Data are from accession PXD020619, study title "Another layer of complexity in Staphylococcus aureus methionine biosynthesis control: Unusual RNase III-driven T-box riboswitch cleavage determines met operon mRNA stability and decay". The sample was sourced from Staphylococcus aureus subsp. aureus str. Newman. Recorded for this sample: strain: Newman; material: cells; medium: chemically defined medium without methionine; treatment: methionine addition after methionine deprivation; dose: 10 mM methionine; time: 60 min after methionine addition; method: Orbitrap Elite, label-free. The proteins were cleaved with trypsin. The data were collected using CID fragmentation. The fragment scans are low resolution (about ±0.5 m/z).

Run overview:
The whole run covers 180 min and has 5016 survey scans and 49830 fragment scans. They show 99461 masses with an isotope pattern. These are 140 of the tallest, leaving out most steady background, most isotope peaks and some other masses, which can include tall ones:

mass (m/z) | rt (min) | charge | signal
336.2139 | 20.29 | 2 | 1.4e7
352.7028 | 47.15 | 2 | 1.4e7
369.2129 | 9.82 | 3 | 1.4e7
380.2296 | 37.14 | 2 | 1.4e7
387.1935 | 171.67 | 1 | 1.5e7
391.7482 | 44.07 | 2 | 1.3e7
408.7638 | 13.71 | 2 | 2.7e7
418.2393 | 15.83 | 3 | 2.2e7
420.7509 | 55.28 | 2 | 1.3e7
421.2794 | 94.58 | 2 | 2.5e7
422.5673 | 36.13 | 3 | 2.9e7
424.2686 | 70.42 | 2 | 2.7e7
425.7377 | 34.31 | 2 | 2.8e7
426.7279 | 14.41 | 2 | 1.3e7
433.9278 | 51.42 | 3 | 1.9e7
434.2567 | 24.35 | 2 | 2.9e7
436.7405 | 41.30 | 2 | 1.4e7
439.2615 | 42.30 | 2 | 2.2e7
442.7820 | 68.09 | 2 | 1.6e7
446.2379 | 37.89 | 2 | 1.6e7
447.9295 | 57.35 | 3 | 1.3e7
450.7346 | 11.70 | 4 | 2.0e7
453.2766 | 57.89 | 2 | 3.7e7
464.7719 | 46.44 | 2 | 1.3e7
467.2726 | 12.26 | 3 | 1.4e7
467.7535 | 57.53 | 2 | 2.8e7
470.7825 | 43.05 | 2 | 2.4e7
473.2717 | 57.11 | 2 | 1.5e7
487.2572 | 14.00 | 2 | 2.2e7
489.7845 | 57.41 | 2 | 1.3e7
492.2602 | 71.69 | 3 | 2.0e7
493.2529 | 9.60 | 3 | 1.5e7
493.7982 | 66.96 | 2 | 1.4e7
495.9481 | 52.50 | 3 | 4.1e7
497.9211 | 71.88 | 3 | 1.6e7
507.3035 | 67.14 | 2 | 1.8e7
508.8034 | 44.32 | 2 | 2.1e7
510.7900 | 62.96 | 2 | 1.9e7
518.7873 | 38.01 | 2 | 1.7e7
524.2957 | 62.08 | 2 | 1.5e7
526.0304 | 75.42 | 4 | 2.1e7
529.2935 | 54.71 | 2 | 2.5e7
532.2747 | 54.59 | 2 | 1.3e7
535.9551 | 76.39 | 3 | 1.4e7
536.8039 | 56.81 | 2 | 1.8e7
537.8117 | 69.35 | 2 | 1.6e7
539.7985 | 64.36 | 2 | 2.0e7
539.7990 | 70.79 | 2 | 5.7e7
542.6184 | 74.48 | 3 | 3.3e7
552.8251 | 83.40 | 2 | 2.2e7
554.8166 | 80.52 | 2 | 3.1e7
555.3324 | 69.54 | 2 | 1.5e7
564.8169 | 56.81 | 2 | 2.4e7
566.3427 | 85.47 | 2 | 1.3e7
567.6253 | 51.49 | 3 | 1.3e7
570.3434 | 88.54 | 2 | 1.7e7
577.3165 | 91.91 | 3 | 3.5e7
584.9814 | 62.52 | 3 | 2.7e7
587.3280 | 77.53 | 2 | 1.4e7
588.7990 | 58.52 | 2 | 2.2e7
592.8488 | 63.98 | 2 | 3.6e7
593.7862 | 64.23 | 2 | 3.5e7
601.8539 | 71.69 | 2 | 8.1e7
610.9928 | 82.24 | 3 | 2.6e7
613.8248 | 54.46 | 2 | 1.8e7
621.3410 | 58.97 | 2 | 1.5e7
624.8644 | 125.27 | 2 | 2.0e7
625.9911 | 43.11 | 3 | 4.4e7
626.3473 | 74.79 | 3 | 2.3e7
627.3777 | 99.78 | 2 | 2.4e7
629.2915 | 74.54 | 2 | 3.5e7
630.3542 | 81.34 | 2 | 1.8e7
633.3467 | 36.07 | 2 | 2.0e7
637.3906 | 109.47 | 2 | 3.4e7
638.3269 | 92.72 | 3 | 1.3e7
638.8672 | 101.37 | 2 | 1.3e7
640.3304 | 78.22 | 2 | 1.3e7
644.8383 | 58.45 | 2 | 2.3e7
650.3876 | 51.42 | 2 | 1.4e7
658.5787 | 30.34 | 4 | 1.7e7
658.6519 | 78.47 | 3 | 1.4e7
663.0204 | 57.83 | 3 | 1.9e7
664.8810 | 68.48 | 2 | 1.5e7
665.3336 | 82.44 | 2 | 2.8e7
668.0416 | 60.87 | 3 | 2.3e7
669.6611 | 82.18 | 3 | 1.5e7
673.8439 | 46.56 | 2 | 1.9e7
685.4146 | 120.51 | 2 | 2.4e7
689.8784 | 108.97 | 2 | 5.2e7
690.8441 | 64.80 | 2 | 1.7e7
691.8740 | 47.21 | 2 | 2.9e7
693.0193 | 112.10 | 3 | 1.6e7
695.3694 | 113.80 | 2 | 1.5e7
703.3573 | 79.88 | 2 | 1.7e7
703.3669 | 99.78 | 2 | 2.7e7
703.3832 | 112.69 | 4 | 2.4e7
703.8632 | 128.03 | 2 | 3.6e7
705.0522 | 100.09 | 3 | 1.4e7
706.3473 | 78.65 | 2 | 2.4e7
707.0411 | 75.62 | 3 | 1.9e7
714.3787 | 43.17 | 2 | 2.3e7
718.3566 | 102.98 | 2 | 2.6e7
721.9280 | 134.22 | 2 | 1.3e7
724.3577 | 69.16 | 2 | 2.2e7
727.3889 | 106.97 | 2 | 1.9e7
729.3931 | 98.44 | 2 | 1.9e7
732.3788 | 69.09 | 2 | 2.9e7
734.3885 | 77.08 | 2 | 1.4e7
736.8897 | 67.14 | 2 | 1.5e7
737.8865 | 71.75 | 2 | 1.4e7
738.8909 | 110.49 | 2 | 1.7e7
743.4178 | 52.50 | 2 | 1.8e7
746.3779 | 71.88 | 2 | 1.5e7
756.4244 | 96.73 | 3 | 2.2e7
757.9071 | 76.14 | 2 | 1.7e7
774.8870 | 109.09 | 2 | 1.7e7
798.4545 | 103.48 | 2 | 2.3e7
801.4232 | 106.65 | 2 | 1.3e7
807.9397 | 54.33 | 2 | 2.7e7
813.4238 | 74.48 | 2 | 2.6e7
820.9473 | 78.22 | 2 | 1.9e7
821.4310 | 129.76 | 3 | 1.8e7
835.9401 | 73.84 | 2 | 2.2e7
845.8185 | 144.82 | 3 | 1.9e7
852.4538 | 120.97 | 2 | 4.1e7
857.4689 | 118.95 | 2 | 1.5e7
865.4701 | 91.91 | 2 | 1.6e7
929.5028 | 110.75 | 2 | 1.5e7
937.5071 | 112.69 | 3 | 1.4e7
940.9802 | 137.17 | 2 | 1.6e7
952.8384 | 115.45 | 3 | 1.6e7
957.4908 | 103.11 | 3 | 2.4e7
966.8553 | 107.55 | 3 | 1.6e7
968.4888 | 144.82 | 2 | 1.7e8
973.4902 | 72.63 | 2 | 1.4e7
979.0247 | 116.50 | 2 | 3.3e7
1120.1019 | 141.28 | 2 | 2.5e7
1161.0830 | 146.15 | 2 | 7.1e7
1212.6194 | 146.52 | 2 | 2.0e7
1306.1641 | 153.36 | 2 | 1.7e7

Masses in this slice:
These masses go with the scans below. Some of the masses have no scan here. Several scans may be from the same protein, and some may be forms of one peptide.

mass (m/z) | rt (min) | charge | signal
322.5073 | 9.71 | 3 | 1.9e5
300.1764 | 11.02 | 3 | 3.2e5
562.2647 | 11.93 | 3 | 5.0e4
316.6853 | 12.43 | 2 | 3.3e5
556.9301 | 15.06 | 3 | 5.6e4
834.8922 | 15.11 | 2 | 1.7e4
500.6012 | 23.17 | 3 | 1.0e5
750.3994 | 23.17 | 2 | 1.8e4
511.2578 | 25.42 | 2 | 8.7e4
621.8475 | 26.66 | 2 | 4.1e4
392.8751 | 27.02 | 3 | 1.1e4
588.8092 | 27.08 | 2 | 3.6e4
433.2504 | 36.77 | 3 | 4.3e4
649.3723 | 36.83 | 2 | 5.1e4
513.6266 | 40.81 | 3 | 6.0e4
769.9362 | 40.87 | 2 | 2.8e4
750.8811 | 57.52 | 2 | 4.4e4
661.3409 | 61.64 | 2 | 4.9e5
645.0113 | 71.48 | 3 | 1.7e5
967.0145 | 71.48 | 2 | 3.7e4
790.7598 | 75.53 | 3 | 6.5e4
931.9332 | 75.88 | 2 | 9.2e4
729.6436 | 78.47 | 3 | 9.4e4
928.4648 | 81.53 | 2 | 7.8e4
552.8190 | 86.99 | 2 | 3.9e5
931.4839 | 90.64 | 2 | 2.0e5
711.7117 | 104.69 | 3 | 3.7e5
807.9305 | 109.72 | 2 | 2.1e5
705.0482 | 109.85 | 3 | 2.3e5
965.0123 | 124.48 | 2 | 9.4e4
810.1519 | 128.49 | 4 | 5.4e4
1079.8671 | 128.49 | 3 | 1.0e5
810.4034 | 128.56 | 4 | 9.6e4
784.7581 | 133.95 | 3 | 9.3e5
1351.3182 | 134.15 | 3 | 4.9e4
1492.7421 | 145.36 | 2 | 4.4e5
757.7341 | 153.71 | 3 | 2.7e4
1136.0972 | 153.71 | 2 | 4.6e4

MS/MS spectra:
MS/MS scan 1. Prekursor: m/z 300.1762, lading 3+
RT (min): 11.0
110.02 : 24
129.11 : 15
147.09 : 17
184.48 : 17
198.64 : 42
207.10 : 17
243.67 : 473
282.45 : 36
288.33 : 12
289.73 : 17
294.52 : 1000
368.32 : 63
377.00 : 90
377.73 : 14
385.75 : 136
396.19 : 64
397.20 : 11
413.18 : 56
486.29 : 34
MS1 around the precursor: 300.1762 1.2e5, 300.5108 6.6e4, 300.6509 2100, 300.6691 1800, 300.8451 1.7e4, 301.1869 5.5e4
Leading candidate: KFHPLEK
Est. probability: 95%
From: Arginine repressor (argR, A6QH66)
Peak labels: Imm-H at 110.02 | y4^2 at 243.67 | parent-18^3 at 294.52 | b6^2 or y6-18^2 at 377.00 | y6^2 at 385.75 | b3-17 at 396.19 | b3-17 isotope at 397.20 | b3 at 413.18 | y4 at 486.29

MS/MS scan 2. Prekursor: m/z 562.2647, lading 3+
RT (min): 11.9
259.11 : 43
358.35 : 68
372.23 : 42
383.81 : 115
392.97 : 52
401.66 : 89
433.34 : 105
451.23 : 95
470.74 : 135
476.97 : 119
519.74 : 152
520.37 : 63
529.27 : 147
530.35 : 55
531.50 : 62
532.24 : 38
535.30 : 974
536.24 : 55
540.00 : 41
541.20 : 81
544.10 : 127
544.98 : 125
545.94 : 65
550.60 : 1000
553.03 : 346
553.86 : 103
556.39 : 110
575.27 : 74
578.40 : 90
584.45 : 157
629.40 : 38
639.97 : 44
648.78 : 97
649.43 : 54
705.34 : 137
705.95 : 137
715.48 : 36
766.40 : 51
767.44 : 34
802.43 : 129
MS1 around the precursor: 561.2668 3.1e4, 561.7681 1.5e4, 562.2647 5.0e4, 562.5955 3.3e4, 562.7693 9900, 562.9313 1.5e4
Leading candidate: QM(ox)LEEHVSHTNSTR
Est. probability: 99%
From: Glutamate synthase, large subunit (gltB, A0A0H3KEH4)
Peak labels: y6^2 at 358.35 | b3-17 at 372.23 | y7^2 at 401.66 | b7-18^2 or y11^3 at 433.34 | y8^2 at 451.23 | b12^3 or y12^3 at 470.74 | y9^2 or y13^3 at 519.74 | parent-18^3 at 556.39 | y5 at 578.40 | y10^2 at 584.45 | b5-18 at 629.40 | y11^2 at 648.78 | y12^2 or b12^2 at 705.34 | y6 at 715.48 | b6-18 at 766.40 | y7 at 802.43

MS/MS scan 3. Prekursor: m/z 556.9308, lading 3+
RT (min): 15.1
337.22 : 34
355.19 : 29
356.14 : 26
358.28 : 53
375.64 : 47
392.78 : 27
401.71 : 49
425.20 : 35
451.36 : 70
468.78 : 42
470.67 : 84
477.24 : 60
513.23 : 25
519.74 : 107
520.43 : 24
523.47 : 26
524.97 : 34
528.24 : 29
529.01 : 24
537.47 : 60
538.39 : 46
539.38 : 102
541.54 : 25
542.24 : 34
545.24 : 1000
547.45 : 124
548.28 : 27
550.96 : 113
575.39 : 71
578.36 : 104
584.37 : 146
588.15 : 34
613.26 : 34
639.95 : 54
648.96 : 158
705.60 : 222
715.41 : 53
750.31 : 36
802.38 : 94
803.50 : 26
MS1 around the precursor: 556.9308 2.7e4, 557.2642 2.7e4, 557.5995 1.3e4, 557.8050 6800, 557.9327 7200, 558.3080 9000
Compared with scan 2, the neutral mass is about 16.00 Da lighter. Shared peaks include that scan's y5, y6, y7, y7^2, y8^2, y10^2 and y11^2.
Leading candidate: QMLEEHVSHTNSTR
Est. probability: 99%
From: Glutamate synthase, large subunit (gltB, A0A0H3KEH4)
Peak labels: b3-18 at 355.19 | y7^2 at 401.71 | y8^2 at 451.36 | y12^3 at 470.67 | y4 at 477.24 | y9^2 at 519.74 | parent-18^3 at 550.96 | y5 at 578.36 | y10^2 at 584.37 | b5-18 at 613.26 | y11^2 at 648.96 | y12^2 at 705.60 | y6 at 715.41 | b6-18 at 750.31 | y7 at 802.38 | y7 isotope at 803.50

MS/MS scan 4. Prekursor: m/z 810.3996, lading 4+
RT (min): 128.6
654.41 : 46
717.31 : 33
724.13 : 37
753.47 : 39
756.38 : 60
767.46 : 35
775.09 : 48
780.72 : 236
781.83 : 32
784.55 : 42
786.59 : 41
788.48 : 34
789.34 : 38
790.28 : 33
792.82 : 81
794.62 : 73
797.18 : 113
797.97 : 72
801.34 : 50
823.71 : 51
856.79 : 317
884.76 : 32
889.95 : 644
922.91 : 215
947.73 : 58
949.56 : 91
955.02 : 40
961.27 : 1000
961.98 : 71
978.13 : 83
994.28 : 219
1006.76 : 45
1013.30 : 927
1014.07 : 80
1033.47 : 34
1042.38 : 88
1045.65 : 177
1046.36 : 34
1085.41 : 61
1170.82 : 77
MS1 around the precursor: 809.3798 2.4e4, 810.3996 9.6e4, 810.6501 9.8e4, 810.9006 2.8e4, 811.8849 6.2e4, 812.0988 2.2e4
Leading candidate: NSGVDVVVEGIGDHGLEYMTGGHVIN(deam)LGDVGK
Est. probability: 35%
Lower-ranked matches: N(deam)SGVDVVVEGIGDHGLEYMTGGHVINLGDVGK [25%]; NSGVDVVVEGIGDHGLEYMTGGHVINLGDVGK selected as M+1 [25%]
From: Glutamate synthase, large subunit (gltB, A0A0H3KEH4)
Peak labels for the leading candidate: b7-17 at 654.41 | b8-17 at 753.47 | y23^3 at 780.72 | y25^3 at 856.79 | y26^3 at 889.95 | y28^3 at 961.27 | y29^3 at 994.28 | y30^3 at 1013.30 | y31^3 at 1042.38

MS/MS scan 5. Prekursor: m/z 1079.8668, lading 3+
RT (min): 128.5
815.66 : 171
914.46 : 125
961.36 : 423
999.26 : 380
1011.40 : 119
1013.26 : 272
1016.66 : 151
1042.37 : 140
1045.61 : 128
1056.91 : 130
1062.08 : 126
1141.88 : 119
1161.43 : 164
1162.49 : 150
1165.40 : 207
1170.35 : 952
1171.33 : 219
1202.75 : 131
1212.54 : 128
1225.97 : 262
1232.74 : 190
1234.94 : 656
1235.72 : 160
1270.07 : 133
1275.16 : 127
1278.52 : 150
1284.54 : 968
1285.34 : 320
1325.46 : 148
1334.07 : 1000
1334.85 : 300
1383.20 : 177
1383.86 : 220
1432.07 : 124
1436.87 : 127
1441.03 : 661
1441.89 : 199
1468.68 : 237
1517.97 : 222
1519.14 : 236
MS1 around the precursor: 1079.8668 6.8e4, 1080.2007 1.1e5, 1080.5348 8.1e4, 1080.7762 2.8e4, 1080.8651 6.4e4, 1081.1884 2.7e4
Leading candidate: NSGVDVVVEGIGDHGLEYMTGGHVINLGDVGK
Est. probability: 99%
From: Glutamate synthase, large subunit (gltB, A0A0H3KEH4)
Peak labels: y8 at 815.66 | y9 at 914.46 | y19^2 at 999.26 | y22^2 at 1141.88 | y12 at 1165.40 | y23^2 at 1170.35 | b24^2 at 1212.54 | y24^2 at 1234.94 | y25^2 at 1284.54 | y26^2 at 1334.07 | y27^2 at 1383.20 | y28^2 at 1441.03 | b29^2 at 1468.68 | b30^2 at 1517.97 | y30^2 at 1519.14

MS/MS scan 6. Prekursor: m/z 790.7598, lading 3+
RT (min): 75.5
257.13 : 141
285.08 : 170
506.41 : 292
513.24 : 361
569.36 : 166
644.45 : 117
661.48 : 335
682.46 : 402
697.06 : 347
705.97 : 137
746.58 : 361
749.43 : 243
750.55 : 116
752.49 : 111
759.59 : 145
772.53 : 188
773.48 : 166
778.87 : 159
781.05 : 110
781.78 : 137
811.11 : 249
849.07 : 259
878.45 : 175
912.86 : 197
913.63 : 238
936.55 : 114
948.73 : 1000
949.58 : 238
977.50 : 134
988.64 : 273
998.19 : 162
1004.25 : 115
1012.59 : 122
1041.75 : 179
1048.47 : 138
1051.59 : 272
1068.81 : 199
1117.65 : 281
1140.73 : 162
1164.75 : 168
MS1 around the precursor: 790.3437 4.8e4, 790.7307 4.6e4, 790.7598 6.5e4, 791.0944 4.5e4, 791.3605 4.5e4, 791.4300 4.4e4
Leading candidate: (cam)-IREIISNEQIETQDELVKR
Est. probability: 35%
From: Arginine repressor (argR, A6QH66), if the peptide is right
Peak labels: b4 at 569.36 | y5 at 644.45 | b5 at 682.46 | b6-17 at 752.49 | y6 at 759.59 | y8 at 988.64 | b8 at 1012.59 | y9 at 1117.65 | b9 at 1140.73

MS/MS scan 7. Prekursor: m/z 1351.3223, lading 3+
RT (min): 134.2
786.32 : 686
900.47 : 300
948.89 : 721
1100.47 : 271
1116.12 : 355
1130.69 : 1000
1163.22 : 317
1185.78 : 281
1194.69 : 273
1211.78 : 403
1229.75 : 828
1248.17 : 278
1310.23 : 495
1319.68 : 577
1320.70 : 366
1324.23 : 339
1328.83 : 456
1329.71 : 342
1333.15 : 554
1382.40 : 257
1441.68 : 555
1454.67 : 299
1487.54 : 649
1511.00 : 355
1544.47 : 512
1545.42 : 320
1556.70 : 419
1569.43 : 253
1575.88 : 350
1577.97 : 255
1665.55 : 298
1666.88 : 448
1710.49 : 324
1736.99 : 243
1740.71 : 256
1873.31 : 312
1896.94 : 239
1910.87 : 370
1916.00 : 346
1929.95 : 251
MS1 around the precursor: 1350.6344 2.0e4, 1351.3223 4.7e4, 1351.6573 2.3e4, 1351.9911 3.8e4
Leading candidate: AYYINQNETNVNELTKYYSQKYLTFSNSTLWQK
Est. probability: 50%
From: Superantigen-like protein 13 (ssl13, A0A0H3K7M3), if the peptide is right
Peak labels: b16^2 at 948.89 | y27^3 at 1100.47 | y10-17 or b10-17 at 1194.69 | y10 at 1211.78 | y12 at 1487.54 | b14 at 1666.88

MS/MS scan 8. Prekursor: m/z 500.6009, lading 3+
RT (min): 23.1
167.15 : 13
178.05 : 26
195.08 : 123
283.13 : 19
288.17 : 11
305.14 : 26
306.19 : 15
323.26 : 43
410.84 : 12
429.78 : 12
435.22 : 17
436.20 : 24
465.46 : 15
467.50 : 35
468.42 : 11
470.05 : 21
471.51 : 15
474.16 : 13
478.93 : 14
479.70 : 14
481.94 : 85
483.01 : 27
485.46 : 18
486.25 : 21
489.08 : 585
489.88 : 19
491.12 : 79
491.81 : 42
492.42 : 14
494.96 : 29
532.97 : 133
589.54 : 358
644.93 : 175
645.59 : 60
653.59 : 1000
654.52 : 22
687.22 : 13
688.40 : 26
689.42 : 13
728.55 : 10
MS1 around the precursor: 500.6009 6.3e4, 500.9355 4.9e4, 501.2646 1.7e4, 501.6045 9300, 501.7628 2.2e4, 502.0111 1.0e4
Leading candidate: GHQIMIATGRPYR
Est. probability: 99%
From: Uncharacterized protein (NWMN_0842, A0A0H3K7S4)
Peak labels: b2 at 195.08 | b3-18 at 305.14 | b3 at 323.26 | b4 at 436.20 | y8^2 at 467.50 | y12^3 at 481.94 | y9^2 at 532.97 | y10^2 at 589.54 | y11^2 at 653.59

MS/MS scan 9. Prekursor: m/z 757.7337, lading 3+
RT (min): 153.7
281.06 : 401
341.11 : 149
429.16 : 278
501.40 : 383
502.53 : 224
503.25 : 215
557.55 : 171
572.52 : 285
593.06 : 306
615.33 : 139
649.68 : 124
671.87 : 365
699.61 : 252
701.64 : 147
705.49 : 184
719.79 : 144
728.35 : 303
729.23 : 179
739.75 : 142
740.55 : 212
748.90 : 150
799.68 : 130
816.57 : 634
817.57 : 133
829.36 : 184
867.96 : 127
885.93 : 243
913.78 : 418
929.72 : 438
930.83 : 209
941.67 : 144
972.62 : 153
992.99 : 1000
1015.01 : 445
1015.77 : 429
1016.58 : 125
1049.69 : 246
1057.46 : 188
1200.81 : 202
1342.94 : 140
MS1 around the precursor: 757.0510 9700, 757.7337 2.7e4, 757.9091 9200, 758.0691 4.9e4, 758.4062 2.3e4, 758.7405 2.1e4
Leading candidate: SAPFVILDEVEAALDEANVIR
Est. probability: 99%
From: Chromosome partition protein Smc (smc, A0A0H3K892)
Peak labels: y4 at 501.40 | y5 at 572.52 | b13^2 at 671.87 | y6 at 701.64 | b14-18^2 at 719.79 | b14^2 at 728.35 | y7 at 816.57 | y7 isotope at 817.57 | y15^2 at 829.36 | y16^2 or b17^2 at 885.93 | y8 at 929.72 | y8 isotope at 930.83 | b9 at 972.62 | b19^2 at 992.99 | y19^2 at 1057.46 | y11 or b11 at 1200.81 | b13 at 1342.94

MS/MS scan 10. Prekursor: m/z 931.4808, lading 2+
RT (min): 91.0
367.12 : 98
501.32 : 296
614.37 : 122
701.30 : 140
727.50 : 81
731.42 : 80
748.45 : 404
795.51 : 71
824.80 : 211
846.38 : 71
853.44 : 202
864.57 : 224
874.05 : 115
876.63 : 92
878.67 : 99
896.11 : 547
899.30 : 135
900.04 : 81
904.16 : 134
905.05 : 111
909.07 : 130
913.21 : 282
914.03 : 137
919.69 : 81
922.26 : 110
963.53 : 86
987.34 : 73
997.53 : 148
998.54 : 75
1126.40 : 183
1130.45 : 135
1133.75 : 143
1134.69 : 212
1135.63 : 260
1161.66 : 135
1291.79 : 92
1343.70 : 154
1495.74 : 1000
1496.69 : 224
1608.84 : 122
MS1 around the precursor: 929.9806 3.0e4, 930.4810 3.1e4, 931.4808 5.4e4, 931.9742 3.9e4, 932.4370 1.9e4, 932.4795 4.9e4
Leading candidate: (cam)-VPIPSGQYVYSLPNDR
Est. probability: 90%
From: Arginine repressor (argR, A6QH66)
Peak labels: b3 at 367.12 | y4 at 501.32 | y5 at 614.37 | y6 at 701.30 | y13^2 at 748.45 | y7-18 at 846.38 | y15^2 at 853.44 | y7 at 864.57 | y8 at 963.53 | b9 at 998.54 | b10 at 1161.66 | b12-18 at 1343.70 | y13 at 1495.74 | y13 isotope at 1496.69 | y14 at 1608.84

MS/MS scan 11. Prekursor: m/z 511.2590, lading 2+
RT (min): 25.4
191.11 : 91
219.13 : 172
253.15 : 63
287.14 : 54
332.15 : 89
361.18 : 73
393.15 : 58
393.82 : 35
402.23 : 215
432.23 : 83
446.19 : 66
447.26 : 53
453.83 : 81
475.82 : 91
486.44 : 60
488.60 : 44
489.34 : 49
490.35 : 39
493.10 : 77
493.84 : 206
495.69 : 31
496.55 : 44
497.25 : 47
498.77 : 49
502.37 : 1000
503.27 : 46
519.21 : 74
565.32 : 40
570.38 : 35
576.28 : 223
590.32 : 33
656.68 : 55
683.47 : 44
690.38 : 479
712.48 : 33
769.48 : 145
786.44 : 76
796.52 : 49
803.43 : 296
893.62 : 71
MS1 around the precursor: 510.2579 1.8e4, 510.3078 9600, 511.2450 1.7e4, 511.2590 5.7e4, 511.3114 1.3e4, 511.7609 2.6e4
Leading candidate: AFINGSAGER
Est. probability: 99%
From: Glutamate synthase, large subunit (gltB, A0A0H3KEH4)
Peak labels: a2 at 191.11 | b2 at 219.13 | y2-17 at 287.14 | b3 at 332.15 | y3 at 361.18 | y8^2 at 402.23 | y4 at 432.23 | b4 at 446.19 | y9^2 at 475.82 | parent-18^2 at 502.37 | y5 at 519.21 | y6 at 576.28 | b6 at 590.32 | y7 at 690.38 | y8-17 at 786.44 | y8 at 803.43

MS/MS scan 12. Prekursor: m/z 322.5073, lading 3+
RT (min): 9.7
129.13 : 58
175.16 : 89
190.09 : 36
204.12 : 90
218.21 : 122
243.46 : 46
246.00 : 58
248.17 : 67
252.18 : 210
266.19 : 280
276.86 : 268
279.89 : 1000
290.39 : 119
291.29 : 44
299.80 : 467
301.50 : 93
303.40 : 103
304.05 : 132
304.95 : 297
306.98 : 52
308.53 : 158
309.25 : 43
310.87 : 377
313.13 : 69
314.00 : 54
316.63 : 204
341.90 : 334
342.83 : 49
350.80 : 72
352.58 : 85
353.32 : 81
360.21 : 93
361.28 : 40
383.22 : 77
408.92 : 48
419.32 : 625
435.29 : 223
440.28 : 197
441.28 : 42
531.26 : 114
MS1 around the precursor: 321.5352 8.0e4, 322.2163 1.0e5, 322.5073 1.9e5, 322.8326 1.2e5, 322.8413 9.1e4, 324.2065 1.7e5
Leading candidate: GAHQHIFR
Est. probability: 90%
From: Replicative DNA helicase (dnaB, A0A0H3K9T5)
Peak labels: b2 at 129.13 | y1 at 175.16 | y3^2 at 218.21 | b3-18 at 248.17 | b3 or b5^2 at 266.19 | y6^3 at 279.89 | parent-18^3 at 316.63 | y5^2 at 350.80 | y6^2 at 419.32 | y3 at 435.29 | b5 at 531.26

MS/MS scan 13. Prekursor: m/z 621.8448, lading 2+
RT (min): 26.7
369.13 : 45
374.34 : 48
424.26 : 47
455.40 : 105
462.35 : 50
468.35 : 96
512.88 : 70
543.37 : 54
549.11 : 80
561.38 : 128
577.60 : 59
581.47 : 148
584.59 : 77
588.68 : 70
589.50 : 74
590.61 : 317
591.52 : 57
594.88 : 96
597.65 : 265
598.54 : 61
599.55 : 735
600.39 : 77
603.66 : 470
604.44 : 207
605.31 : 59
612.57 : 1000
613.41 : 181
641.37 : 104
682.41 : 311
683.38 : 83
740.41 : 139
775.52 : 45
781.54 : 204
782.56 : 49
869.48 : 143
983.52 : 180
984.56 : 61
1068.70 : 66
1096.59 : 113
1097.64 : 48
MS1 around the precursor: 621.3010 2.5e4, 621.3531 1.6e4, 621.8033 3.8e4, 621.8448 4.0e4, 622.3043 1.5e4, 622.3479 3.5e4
Leading candidate: QLDQRLNDLK
Est. probability: 25%
From: a variant or close relative of Chromosome partition protein Smc (smc, A0A0H3K892), if the peptide is right
Peak labels: b4-17 at 468.35 | parent-18^2 at 612.57 | b5 at 641.37 | y6-18 at 740.41 | y7-17 at 869.48 | b8 at 983.52 | a9 at 1068.70 | b9 at 1096.59

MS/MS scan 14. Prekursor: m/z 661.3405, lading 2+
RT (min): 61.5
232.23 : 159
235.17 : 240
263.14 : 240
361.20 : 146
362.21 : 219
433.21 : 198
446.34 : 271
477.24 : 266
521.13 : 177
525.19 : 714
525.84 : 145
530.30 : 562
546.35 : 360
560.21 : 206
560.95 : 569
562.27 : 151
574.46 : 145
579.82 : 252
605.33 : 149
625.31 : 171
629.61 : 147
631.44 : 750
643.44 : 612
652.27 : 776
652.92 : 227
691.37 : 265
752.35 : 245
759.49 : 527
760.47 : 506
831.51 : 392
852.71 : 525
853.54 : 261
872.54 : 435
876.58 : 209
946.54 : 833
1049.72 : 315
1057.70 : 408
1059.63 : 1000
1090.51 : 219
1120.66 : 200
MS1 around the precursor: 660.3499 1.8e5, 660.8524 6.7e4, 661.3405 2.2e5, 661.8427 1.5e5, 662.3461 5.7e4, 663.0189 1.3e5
Leading candidate: YTGQLNVLEER
Est. probability: 99%
From: Chromosome partition protein Smc (smc, A0A0H3K892)
Peak labels: y3 or b4-17 at 433.21 | y4 at 546.35 | y10^2 at 579.82 | parent-18^2 at 652.27 | y6 at 759.49 | y7 at 872.54 | y9 at 1057.70

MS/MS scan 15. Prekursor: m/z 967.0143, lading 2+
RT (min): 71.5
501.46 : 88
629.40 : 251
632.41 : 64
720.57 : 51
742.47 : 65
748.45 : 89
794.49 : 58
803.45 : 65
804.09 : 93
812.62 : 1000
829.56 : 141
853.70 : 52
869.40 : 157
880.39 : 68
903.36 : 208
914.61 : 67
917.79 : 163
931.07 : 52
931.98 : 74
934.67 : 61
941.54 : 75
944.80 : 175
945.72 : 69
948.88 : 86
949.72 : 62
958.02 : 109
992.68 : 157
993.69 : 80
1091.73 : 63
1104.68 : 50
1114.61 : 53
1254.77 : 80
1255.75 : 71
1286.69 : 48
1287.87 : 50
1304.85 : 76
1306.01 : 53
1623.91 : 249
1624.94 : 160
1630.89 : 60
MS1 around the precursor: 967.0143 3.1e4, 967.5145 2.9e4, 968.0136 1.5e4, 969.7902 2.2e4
Leading candidate: VPIPSGQYVYSLPNDRK
Est. probability: 99%
From: Arginine repressor (argR, A6QH66)
Peak labels: y5 at 629.40 | y12^2 at 720.57 | y6 at 742.47 | y14-18^2 at 803.45 | y14^2 at 812.62 | y7 at 829.56 | y15^2 at 869.40 | y16^2 at 917.79 | b9 at 941.54 | parent-18^2 at 958.02 | y8 at 992.68 | y8 isotope at 993.69 | y9 at 1091.73 | b10 at 1104.68 | y10 at 1254.77 | y10 isotope at 1255.75 | b12-18 at 1286.69 | b12-17 at 1287.87 | b12 at 1304.85 | b12 isotope at 1306.01 | y14 at 1623.91 | y14 isotope at 1624.94 | b15 at 1630.89

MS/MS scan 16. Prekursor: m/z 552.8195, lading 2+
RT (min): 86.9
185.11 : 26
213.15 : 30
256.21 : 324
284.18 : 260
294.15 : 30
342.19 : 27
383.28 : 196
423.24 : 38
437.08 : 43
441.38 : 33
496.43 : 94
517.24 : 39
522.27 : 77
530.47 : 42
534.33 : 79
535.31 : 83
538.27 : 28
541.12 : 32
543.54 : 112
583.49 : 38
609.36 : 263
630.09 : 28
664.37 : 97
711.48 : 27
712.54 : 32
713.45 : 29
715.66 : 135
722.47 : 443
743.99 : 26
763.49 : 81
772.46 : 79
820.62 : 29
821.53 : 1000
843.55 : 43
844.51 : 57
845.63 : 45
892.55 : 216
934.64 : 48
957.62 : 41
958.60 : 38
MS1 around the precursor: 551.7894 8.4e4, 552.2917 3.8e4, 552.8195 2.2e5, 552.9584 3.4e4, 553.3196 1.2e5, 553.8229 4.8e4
Leading candidate: LVEVFEQLK
Est. probability: 90%
From: Chromosome partition protein Smc (smc, A0A0H3K892)
Peak labels: b2 at 213.15 | b3 at 342.19 | b4-18 at 423.24 | b4 at 441.38 | y8^2 at 496.43 | y5 at 664.37 | y6 at 763.49 | y7 at 892.55 | b8 at 958.60

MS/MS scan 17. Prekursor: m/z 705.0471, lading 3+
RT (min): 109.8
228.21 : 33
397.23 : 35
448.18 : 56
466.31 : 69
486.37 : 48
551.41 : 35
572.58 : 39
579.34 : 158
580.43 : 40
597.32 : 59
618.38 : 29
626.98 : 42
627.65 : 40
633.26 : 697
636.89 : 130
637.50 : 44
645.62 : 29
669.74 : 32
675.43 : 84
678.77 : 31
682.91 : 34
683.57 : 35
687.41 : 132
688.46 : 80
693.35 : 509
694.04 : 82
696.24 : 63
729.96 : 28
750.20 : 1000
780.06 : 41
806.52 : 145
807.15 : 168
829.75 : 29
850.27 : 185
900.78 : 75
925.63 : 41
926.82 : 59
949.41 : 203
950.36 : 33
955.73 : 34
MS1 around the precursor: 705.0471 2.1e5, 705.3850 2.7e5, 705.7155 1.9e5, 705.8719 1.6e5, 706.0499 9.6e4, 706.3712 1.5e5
Leading candidate: ESPTSILIEAEESKIPEIK
Est. probability: 99%
From: Uncharacterized protein (NWMN_0842, A0A0H3K7S4)
Peak labels: b4-18 at 397.23 | y4 at 486.37 | y10^2 at 572.58 | b6-18 at 597.32 | y17^3 at 633.26 | y11^2 at 636.89 | y12^2 at 693.35 | b13^2 at 694.04 | y13^2 at 750.20 | y14^2 at 806.52 | y15^2 at 850.27 | y16^2 at 900.78 | y8-18 at 925.63 | y17^2 at 949.41

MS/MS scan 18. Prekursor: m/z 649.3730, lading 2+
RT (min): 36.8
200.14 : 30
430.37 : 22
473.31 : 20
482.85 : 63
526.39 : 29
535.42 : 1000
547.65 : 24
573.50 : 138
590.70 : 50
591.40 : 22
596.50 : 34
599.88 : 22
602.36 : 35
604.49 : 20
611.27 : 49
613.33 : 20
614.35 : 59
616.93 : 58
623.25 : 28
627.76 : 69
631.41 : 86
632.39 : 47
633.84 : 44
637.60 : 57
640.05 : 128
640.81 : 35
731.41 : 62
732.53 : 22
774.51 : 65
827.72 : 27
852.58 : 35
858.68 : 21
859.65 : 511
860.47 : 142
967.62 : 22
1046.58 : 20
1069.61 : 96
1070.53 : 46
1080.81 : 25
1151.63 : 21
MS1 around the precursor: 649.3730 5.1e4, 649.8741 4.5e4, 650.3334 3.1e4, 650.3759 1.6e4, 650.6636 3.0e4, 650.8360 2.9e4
Leading candidate: VEPLKEEAAIAK
Est. probability: 99%
From: Chromosome partition protein Smc (smc, A0A0H3K892)
Peak labels: y2-18 at 200.14 | y8^2 at 430.37 | y5 at 473.31 | y10^2 at 535.42 | y11^2 at 599.88 | y6 at 602.36 | parent-18^2 at 640.05 | y7 at 731.41 | y7 isotope at 732.53 | y8 at 859.65 | y8 isotope at 860.47 | b9 at 967.62 | y10 at 1069.61 | y10 isotope at 1070.53 | b11 at 1151.63

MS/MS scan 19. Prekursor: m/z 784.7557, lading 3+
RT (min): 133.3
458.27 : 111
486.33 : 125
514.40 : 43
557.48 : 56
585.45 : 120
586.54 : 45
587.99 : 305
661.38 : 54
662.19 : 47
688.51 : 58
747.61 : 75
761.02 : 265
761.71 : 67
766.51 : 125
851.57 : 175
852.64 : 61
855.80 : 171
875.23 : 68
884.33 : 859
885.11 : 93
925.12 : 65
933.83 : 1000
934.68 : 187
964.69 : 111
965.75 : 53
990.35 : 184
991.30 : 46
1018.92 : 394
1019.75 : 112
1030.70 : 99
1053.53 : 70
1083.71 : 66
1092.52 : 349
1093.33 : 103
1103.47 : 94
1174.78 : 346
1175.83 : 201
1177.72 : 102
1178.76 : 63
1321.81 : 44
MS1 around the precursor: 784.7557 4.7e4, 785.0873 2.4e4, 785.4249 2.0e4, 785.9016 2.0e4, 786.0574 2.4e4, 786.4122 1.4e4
Leading candidate: unassigned

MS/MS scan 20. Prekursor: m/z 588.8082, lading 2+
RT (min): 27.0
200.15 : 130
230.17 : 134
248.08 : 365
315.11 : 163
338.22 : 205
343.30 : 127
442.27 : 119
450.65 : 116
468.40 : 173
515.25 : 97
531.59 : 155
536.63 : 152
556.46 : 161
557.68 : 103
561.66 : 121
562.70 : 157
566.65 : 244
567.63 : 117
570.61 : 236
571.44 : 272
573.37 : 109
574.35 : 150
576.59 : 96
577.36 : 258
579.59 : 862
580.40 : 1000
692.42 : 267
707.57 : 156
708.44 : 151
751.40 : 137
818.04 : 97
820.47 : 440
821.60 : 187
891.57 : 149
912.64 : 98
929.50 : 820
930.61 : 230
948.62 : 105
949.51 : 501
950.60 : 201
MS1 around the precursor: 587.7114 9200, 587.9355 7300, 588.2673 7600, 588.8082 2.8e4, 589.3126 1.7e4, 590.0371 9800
Leading candidate: NIEKDLTDTK
Est. probability: 99%
From: Chromosome partition protein Smc (smc, A0A0H3K892)
Peak labels: a2 at 200.15 | y2-18 at 230.17 | y2 at 248.08 | y5 at 577.36 | parent-18^2 at 579.59 | y6 at 692.42 | y7 at 820.47 | y7 isotope at 821.60 | b8 at 929.50 | b8 isotope at 930.61 | y8 at 949.51 | y8 isotope at 950.60

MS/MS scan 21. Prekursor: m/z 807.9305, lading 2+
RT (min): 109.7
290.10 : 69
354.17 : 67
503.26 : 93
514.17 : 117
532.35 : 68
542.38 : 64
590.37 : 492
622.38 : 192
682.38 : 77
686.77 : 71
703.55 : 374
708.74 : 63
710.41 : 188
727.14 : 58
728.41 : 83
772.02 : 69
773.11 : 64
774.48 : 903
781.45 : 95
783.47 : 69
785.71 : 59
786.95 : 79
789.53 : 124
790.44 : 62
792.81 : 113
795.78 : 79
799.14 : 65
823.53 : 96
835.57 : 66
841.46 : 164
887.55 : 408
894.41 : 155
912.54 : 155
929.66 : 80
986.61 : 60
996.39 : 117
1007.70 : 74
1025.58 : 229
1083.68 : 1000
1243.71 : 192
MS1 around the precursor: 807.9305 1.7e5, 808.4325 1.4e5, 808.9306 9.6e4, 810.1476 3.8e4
Leading candidate: ELEC(cam)PVIALSQLSR
Est. probability: 99%
From: Replicative DNA helicase (dnaB, A0A0H3K9T5)
Peak labels: b3-18 at 354.17 | y4 at 503.26 | b4-18 at 514.17 | b4 at 532.35 | y10^2 at 542.38 | y5 at 590.37 | y11^2 at 622.38 | y6 at 703.55 | b6-18 at 710.41 | b6 at 728.41 | y7 at 774.48 | parent-18^2 at 799.14 | b7-18 at 823.53 | b7 at 841.46 | y8 at 887.55 | b8-18 at 894.41 | b8 at 912.54 | y9 at 986.61 | b9-18 at 1007.70 | b9 at 1025.58 | y10 at 1083.68 | y11 at 1243.71

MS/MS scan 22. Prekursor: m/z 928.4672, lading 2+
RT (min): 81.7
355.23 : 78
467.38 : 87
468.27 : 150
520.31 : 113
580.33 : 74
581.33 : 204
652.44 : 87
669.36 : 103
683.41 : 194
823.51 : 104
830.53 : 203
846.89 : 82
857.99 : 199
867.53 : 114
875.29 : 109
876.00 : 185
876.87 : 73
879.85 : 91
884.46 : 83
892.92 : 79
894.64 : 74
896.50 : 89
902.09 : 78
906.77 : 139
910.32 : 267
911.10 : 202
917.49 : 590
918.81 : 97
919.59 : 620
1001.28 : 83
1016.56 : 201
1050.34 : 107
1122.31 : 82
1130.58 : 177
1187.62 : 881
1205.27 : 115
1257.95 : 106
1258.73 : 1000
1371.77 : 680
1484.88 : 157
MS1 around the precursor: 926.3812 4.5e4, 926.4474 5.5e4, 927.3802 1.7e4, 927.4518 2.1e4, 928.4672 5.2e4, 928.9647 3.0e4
Leading candidate: QNEIIAGNVSFYGATSGK
Est. probability: 99%
From: Glutamate synthase, large subunit (gltB, A0A0H3KEH4)
Peak labels: b3-17 at 355.23 | b4-18 at 467.38 | b4-17 at 468.27 | y6 at 520.31 | b5-18 at 580.33 | b5-17 at 581.33 | b6-17 at 652.44 | b6 at 669.36 | y7 at 683.41 | b8-17 at 823.51 | y8 at 830.53 | y9 at 917.49 | parent-18^2 at 919.59 | y10 at 1016.56 | y11 at 1130.58 | y12 at 1187.62 | y13 at 1258.73 | y14 at 1371.77 | y15 at 1484.88

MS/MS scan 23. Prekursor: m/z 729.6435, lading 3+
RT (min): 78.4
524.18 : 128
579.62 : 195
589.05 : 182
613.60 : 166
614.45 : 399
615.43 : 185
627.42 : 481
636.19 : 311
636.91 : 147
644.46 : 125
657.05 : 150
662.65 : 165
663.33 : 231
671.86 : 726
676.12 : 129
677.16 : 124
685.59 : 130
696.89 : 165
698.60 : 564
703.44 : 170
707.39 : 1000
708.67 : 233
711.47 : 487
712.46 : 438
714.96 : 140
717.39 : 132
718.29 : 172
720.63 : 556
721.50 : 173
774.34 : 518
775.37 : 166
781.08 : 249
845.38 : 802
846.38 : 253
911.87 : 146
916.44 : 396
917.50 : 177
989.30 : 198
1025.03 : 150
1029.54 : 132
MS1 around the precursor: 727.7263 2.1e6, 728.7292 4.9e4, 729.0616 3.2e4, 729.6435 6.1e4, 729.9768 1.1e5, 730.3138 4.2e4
Leading candidate: SLHDNEDEAM(ox)LAAFYDDSK
Est. probability: 90%
From: Glutamate synthase, large subunit (gltB, A0A0H3KEH4)
Peak labels: y10^2 at 589.05 | y5 at 627.42 | b11^2 at 636.19 | b12^2 at 671.86 | b13^2 at 707.39 | y6 at 774.34 | y6 isotope at 775.37 | b14^2 at 781.08 | y7 at 845.38 | y7 isotope at 846.38 | y8 at 916.44 | y8 isotope at 917.50 | y9 at 1029.54

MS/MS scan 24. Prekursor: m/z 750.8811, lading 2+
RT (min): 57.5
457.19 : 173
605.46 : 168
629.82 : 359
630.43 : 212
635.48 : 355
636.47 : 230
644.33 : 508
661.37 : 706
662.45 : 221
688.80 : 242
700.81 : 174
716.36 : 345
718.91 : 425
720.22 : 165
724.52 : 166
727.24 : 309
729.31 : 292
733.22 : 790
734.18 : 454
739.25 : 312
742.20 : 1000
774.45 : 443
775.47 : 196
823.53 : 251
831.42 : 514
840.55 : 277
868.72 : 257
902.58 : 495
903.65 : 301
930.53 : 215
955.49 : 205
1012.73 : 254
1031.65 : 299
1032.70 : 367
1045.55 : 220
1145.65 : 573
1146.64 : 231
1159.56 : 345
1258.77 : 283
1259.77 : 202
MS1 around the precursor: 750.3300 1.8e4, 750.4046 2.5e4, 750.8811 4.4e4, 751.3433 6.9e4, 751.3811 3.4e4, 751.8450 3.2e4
Leading candidate: IELNEQIDAQEAK
Est. probability: 99%
From: Chromosome partition protein Smc (smc, A0A0H3K892)
Peak labels: y11^2 at 629.82 | y6 at 661.37 | y6 isotope at 662.45 | parent-18^2 at 742.20 | y7 at 774.45 | y7 isotope at 775.47 | b7-17 at 823.53 | b7 at 840.55 | y8 at 902.58 | y8 isotope at 903.65 | b8 at 955.49 | y9 at 1031.65 | y10 at 1145.65 | y10 isotope at 1146.64 | y11 at 1258.77 | y11 isotope at 1259.77

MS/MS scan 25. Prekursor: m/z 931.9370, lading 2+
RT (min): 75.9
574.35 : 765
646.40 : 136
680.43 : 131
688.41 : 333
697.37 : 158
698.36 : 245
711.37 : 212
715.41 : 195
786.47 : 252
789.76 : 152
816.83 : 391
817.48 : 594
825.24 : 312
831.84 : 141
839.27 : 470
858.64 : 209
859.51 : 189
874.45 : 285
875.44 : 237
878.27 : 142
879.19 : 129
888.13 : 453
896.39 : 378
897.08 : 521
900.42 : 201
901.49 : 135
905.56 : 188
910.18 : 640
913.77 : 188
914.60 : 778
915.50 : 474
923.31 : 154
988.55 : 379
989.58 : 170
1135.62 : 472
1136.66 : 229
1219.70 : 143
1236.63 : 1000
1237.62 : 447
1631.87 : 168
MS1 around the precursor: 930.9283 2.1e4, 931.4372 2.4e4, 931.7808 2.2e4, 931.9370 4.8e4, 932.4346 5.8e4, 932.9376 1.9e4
Leading candidate: DVANNITFNNNEDGIGR
Est. probability: 99%
From: Uncharacterized protein (NWMN_0842, A0A0H3K7S4)
Peak labels: y6 at 646.40 | b7-17 at 711.37 | y14^2 at 789.76 | y15^2 at 825.24 | y8 at 874.45 | parent-18^2 at 923.31 | y9 at 988.55 | b9 at 989.58 | y10 at 1135.62 | y10 isotope at 1136.66 | y11 at 1236.63 | y11 isotope at 1237.62 | b15 at 1631.87

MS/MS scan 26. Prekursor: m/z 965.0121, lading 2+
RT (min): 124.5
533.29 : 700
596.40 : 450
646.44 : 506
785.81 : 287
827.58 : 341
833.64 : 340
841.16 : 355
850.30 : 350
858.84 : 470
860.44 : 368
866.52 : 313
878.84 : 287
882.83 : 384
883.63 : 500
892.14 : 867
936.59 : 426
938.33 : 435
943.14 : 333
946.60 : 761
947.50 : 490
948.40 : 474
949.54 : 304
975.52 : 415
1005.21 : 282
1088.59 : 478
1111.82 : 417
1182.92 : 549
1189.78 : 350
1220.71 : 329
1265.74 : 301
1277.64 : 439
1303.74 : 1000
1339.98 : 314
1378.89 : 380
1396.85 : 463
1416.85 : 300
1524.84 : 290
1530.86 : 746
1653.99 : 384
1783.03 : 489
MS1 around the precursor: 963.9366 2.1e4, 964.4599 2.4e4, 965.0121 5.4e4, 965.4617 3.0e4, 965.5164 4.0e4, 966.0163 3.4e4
Leading candidate: LVSVNLNTIDDVLKEEQ
Est. probability: 99%
From: Chromosome partition protein Smc (smc, A0A0H3K892)
Peak labels: y4 at 533.29 | y5 at 646.44 | b15^2 at 827.58 | y7 at 860.44 | b16^2 at 892.14 | b9-18 at 936.59 | y8 at 975.52 | y9 at 1088.59 | y10 at 1189.78 | b12-18 at 1265.74 | y11 at 1303.74 | b13 at 1396.85 | y12 at 1416.85 | b14 at 1524.84 | y13 at 1530.86 | b15 at 1653.99 | b16 at 1783.03

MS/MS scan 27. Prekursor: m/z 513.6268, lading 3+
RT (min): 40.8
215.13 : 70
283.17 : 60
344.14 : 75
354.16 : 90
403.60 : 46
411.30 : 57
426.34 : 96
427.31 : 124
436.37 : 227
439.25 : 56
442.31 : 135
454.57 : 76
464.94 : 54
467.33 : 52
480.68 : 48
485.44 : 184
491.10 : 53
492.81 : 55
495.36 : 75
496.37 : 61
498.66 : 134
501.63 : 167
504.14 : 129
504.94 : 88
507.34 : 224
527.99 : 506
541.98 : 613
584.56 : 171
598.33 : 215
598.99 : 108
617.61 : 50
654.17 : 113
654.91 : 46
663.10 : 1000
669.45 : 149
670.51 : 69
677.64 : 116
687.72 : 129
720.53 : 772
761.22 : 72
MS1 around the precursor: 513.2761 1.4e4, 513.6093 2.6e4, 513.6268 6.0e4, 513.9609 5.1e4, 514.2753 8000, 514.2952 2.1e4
Leading candidate: VDEILNAKPIDRR
Est. probability: 99%
From: Chromosome partition protein Smc (smc, A0A0H3K892)
Peak labels: b2 at 215.13 | b3 at 344.14 | b4-18 at 439.25 | b8^2 or y11^3 at 442.31 | y8^2 at 485.44 | b9^2 at 491.10 | y9^2 at 541.98 | y10^2 at 598.33 | y11^2 at 663.10 | y12^2 at 720.53

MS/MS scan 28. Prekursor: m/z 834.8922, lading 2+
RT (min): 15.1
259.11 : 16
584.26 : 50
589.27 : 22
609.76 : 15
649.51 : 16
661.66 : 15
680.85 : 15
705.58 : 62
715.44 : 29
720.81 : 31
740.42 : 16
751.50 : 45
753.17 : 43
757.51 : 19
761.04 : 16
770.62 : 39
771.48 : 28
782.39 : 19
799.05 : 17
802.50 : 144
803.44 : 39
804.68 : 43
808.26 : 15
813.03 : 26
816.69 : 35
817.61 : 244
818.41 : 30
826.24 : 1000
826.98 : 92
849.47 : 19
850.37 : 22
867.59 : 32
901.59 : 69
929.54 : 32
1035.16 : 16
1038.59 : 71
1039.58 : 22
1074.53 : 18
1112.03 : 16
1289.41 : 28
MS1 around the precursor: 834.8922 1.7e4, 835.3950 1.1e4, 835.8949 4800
Same neutral mass as scan 3, at another charge and at about the same time. Recurring here: scan 3's y6, y7 and y12^2.
Leading candidate: QMLEEHVSHTNSTR
Est. probability: 99%
From: Glutamate synthase, large subunit (gltB, A0A0H3KEH4)
Peak labels: y12^2 at 705.58 | y6 at 715.44 | b6-17 at 751.50 | y7 at 802.50 | y7 isotope at 803.44 | parent-18^2 at 826.24 | b7-18 at 849.47 | b7-17 at 850.37 | b7 at 867.59 | y8 at 901.59 | y9 at 1038.59 | y9 isotope at 1039.58 | b9-17 at 1074.53

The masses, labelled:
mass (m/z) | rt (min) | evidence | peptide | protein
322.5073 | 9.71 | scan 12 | GAHQHIFR | dnaB
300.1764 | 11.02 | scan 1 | KFHPLEK | argR
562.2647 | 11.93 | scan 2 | QM(ox)LEEHVSHTNSTR | gltB
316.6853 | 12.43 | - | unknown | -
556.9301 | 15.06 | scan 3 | QMLEEHVSHTNSTR | gltB
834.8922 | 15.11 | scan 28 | QMLEEHVSHTNSTR | gltB
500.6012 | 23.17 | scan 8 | GHQIMIATGRPYR | Uncharacterized protein (A0A0H3K7S4)
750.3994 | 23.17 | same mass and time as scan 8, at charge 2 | GHQIMIATGRPYR | Uncharacterized protein (A0A0H3K7S4)
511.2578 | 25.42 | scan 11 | AFINGSAGER | gltB
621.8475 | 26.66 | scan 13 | QLDQRLNDLK (only a guess) | a variant or close relative of smc, if the peptide is right
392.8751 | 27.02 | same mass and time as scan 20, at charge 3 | NIEKDLTDTK | smc
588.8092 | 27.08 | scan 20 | NIEKDLTDTK | smc
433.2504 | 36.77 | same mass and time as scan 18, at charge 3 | VEPLKEEAAIAK | smc
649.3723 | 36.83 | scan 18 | VEPLKEEAAIAK | smc
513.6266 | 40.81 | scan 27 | VDEILNAKPIDRR | smc
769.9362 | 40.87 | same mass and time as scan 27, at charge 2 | VDEILNAKPIDRR | smc
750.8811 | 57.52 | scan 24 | IELNEQIDAQEAK | smc
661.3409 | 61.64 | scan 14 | YTGQLNVLEER | smc
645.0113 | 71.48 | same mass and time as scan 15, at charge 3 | VPIPSGQYVYSLPNDRK | argR
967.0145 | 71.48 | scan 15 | VPIPSGQYVYSLPNDRK | argR
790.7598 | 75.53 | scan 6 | (cam)-IREIISNEQIETQDELVKR (only a guess) | argR, if the peptide is right
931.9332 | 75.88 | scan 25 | DVANNITFNNNEDGIGR | Uncharacterized protein (A0A0H3K7S4)
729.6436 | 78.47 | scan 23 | SLHDNEDEAM(ox)LAAFYDDSK | gltB
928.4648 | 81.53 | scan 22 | QNEIIAGNVSFYGATSGK | gltB
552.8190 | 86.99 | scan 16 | LVEVFEQLK | smc
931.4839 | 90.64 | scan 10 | (cam)-VPIPSGQYVYSLPNDR | argR
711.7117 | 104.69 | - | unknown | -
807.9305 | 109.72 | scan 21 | ELEC(cam)PVIALSQLSR | dnaB
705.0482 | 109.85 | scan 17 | ESPTSILIEAEESKIPEIK | Uncharacterized protein (A0A0H3K7S4)
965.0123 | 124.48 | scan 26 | LVSVNLNTIDDVLKEEQ | smc
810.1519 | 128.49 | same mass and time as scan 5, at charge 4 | NSGVDVVVEGIGDHGLEYMTGGHVINLGDVGK | gltB
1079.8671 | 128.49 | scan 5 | NSGVDVVVEGIGDHGLEYMTGGHVINLGDVGK | gltB
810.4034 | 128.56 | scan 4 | NSGVDVVVEGIGDHGLEYMTGGHVIN(deam)LGDVGK (uncertain) | gltB
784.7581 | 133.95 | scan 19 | unknown | -
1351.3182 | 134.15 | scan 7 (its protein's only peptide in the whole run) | AYYINQNETNVNELTKYYSQKYLTFSNSTLWQK (uncertain) | ssl13, if the peptide is right (rests on one peptide)
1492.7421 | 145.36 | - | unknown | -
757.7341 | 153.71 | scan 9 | SAPFVILDEVEAALDEANVIR | smc
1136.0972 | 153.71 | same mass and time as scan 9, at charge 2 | SAPFVILDEVEAALDEANVIR | smc

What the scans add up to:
- Scans 1, 10 and 15: 3 peptides of Arginine repressor (argR, A6QH66). These scans cover residues 54-76 of its 150 residues. Scan 6 may belong here too.
- Scans 2, 3, 4, 5, 11, 22, 23 and 28: 5 peptides of Glutamate synthase, large subunit (gltB, A0A0H3KEH4). These scans cover residues 1312-1339, 1344-1375, 1421-1434 and 1469-1487 of its 1499 residues.
- Scans 8, 17 and 25: 3 peptides of Uncharacterized protein (NWMN_0842, A0A0H3K7S4). These scans cover residues 36-48, 145-163 and 244-260 of its 274 residues.
- Scans 9, 14, 16, 18, 20, 24, 26 and 27: 8 peptides of Chromosome partition protein Smc (smc, A0A0H3K892). These scans cover residues 147-159, 203-214, 301-311, 421-429, 458-467, 897-909, 1109-1129 and 1172-1188 of its 1188 residues. Scan 13 may belong here too.
- Scans 12 and 21: 2 peptides of Replicative DNA helicase (dnaB, A0A0H3K9T5). These scans cover residues 46-53 and 354-367 of its 466 residues.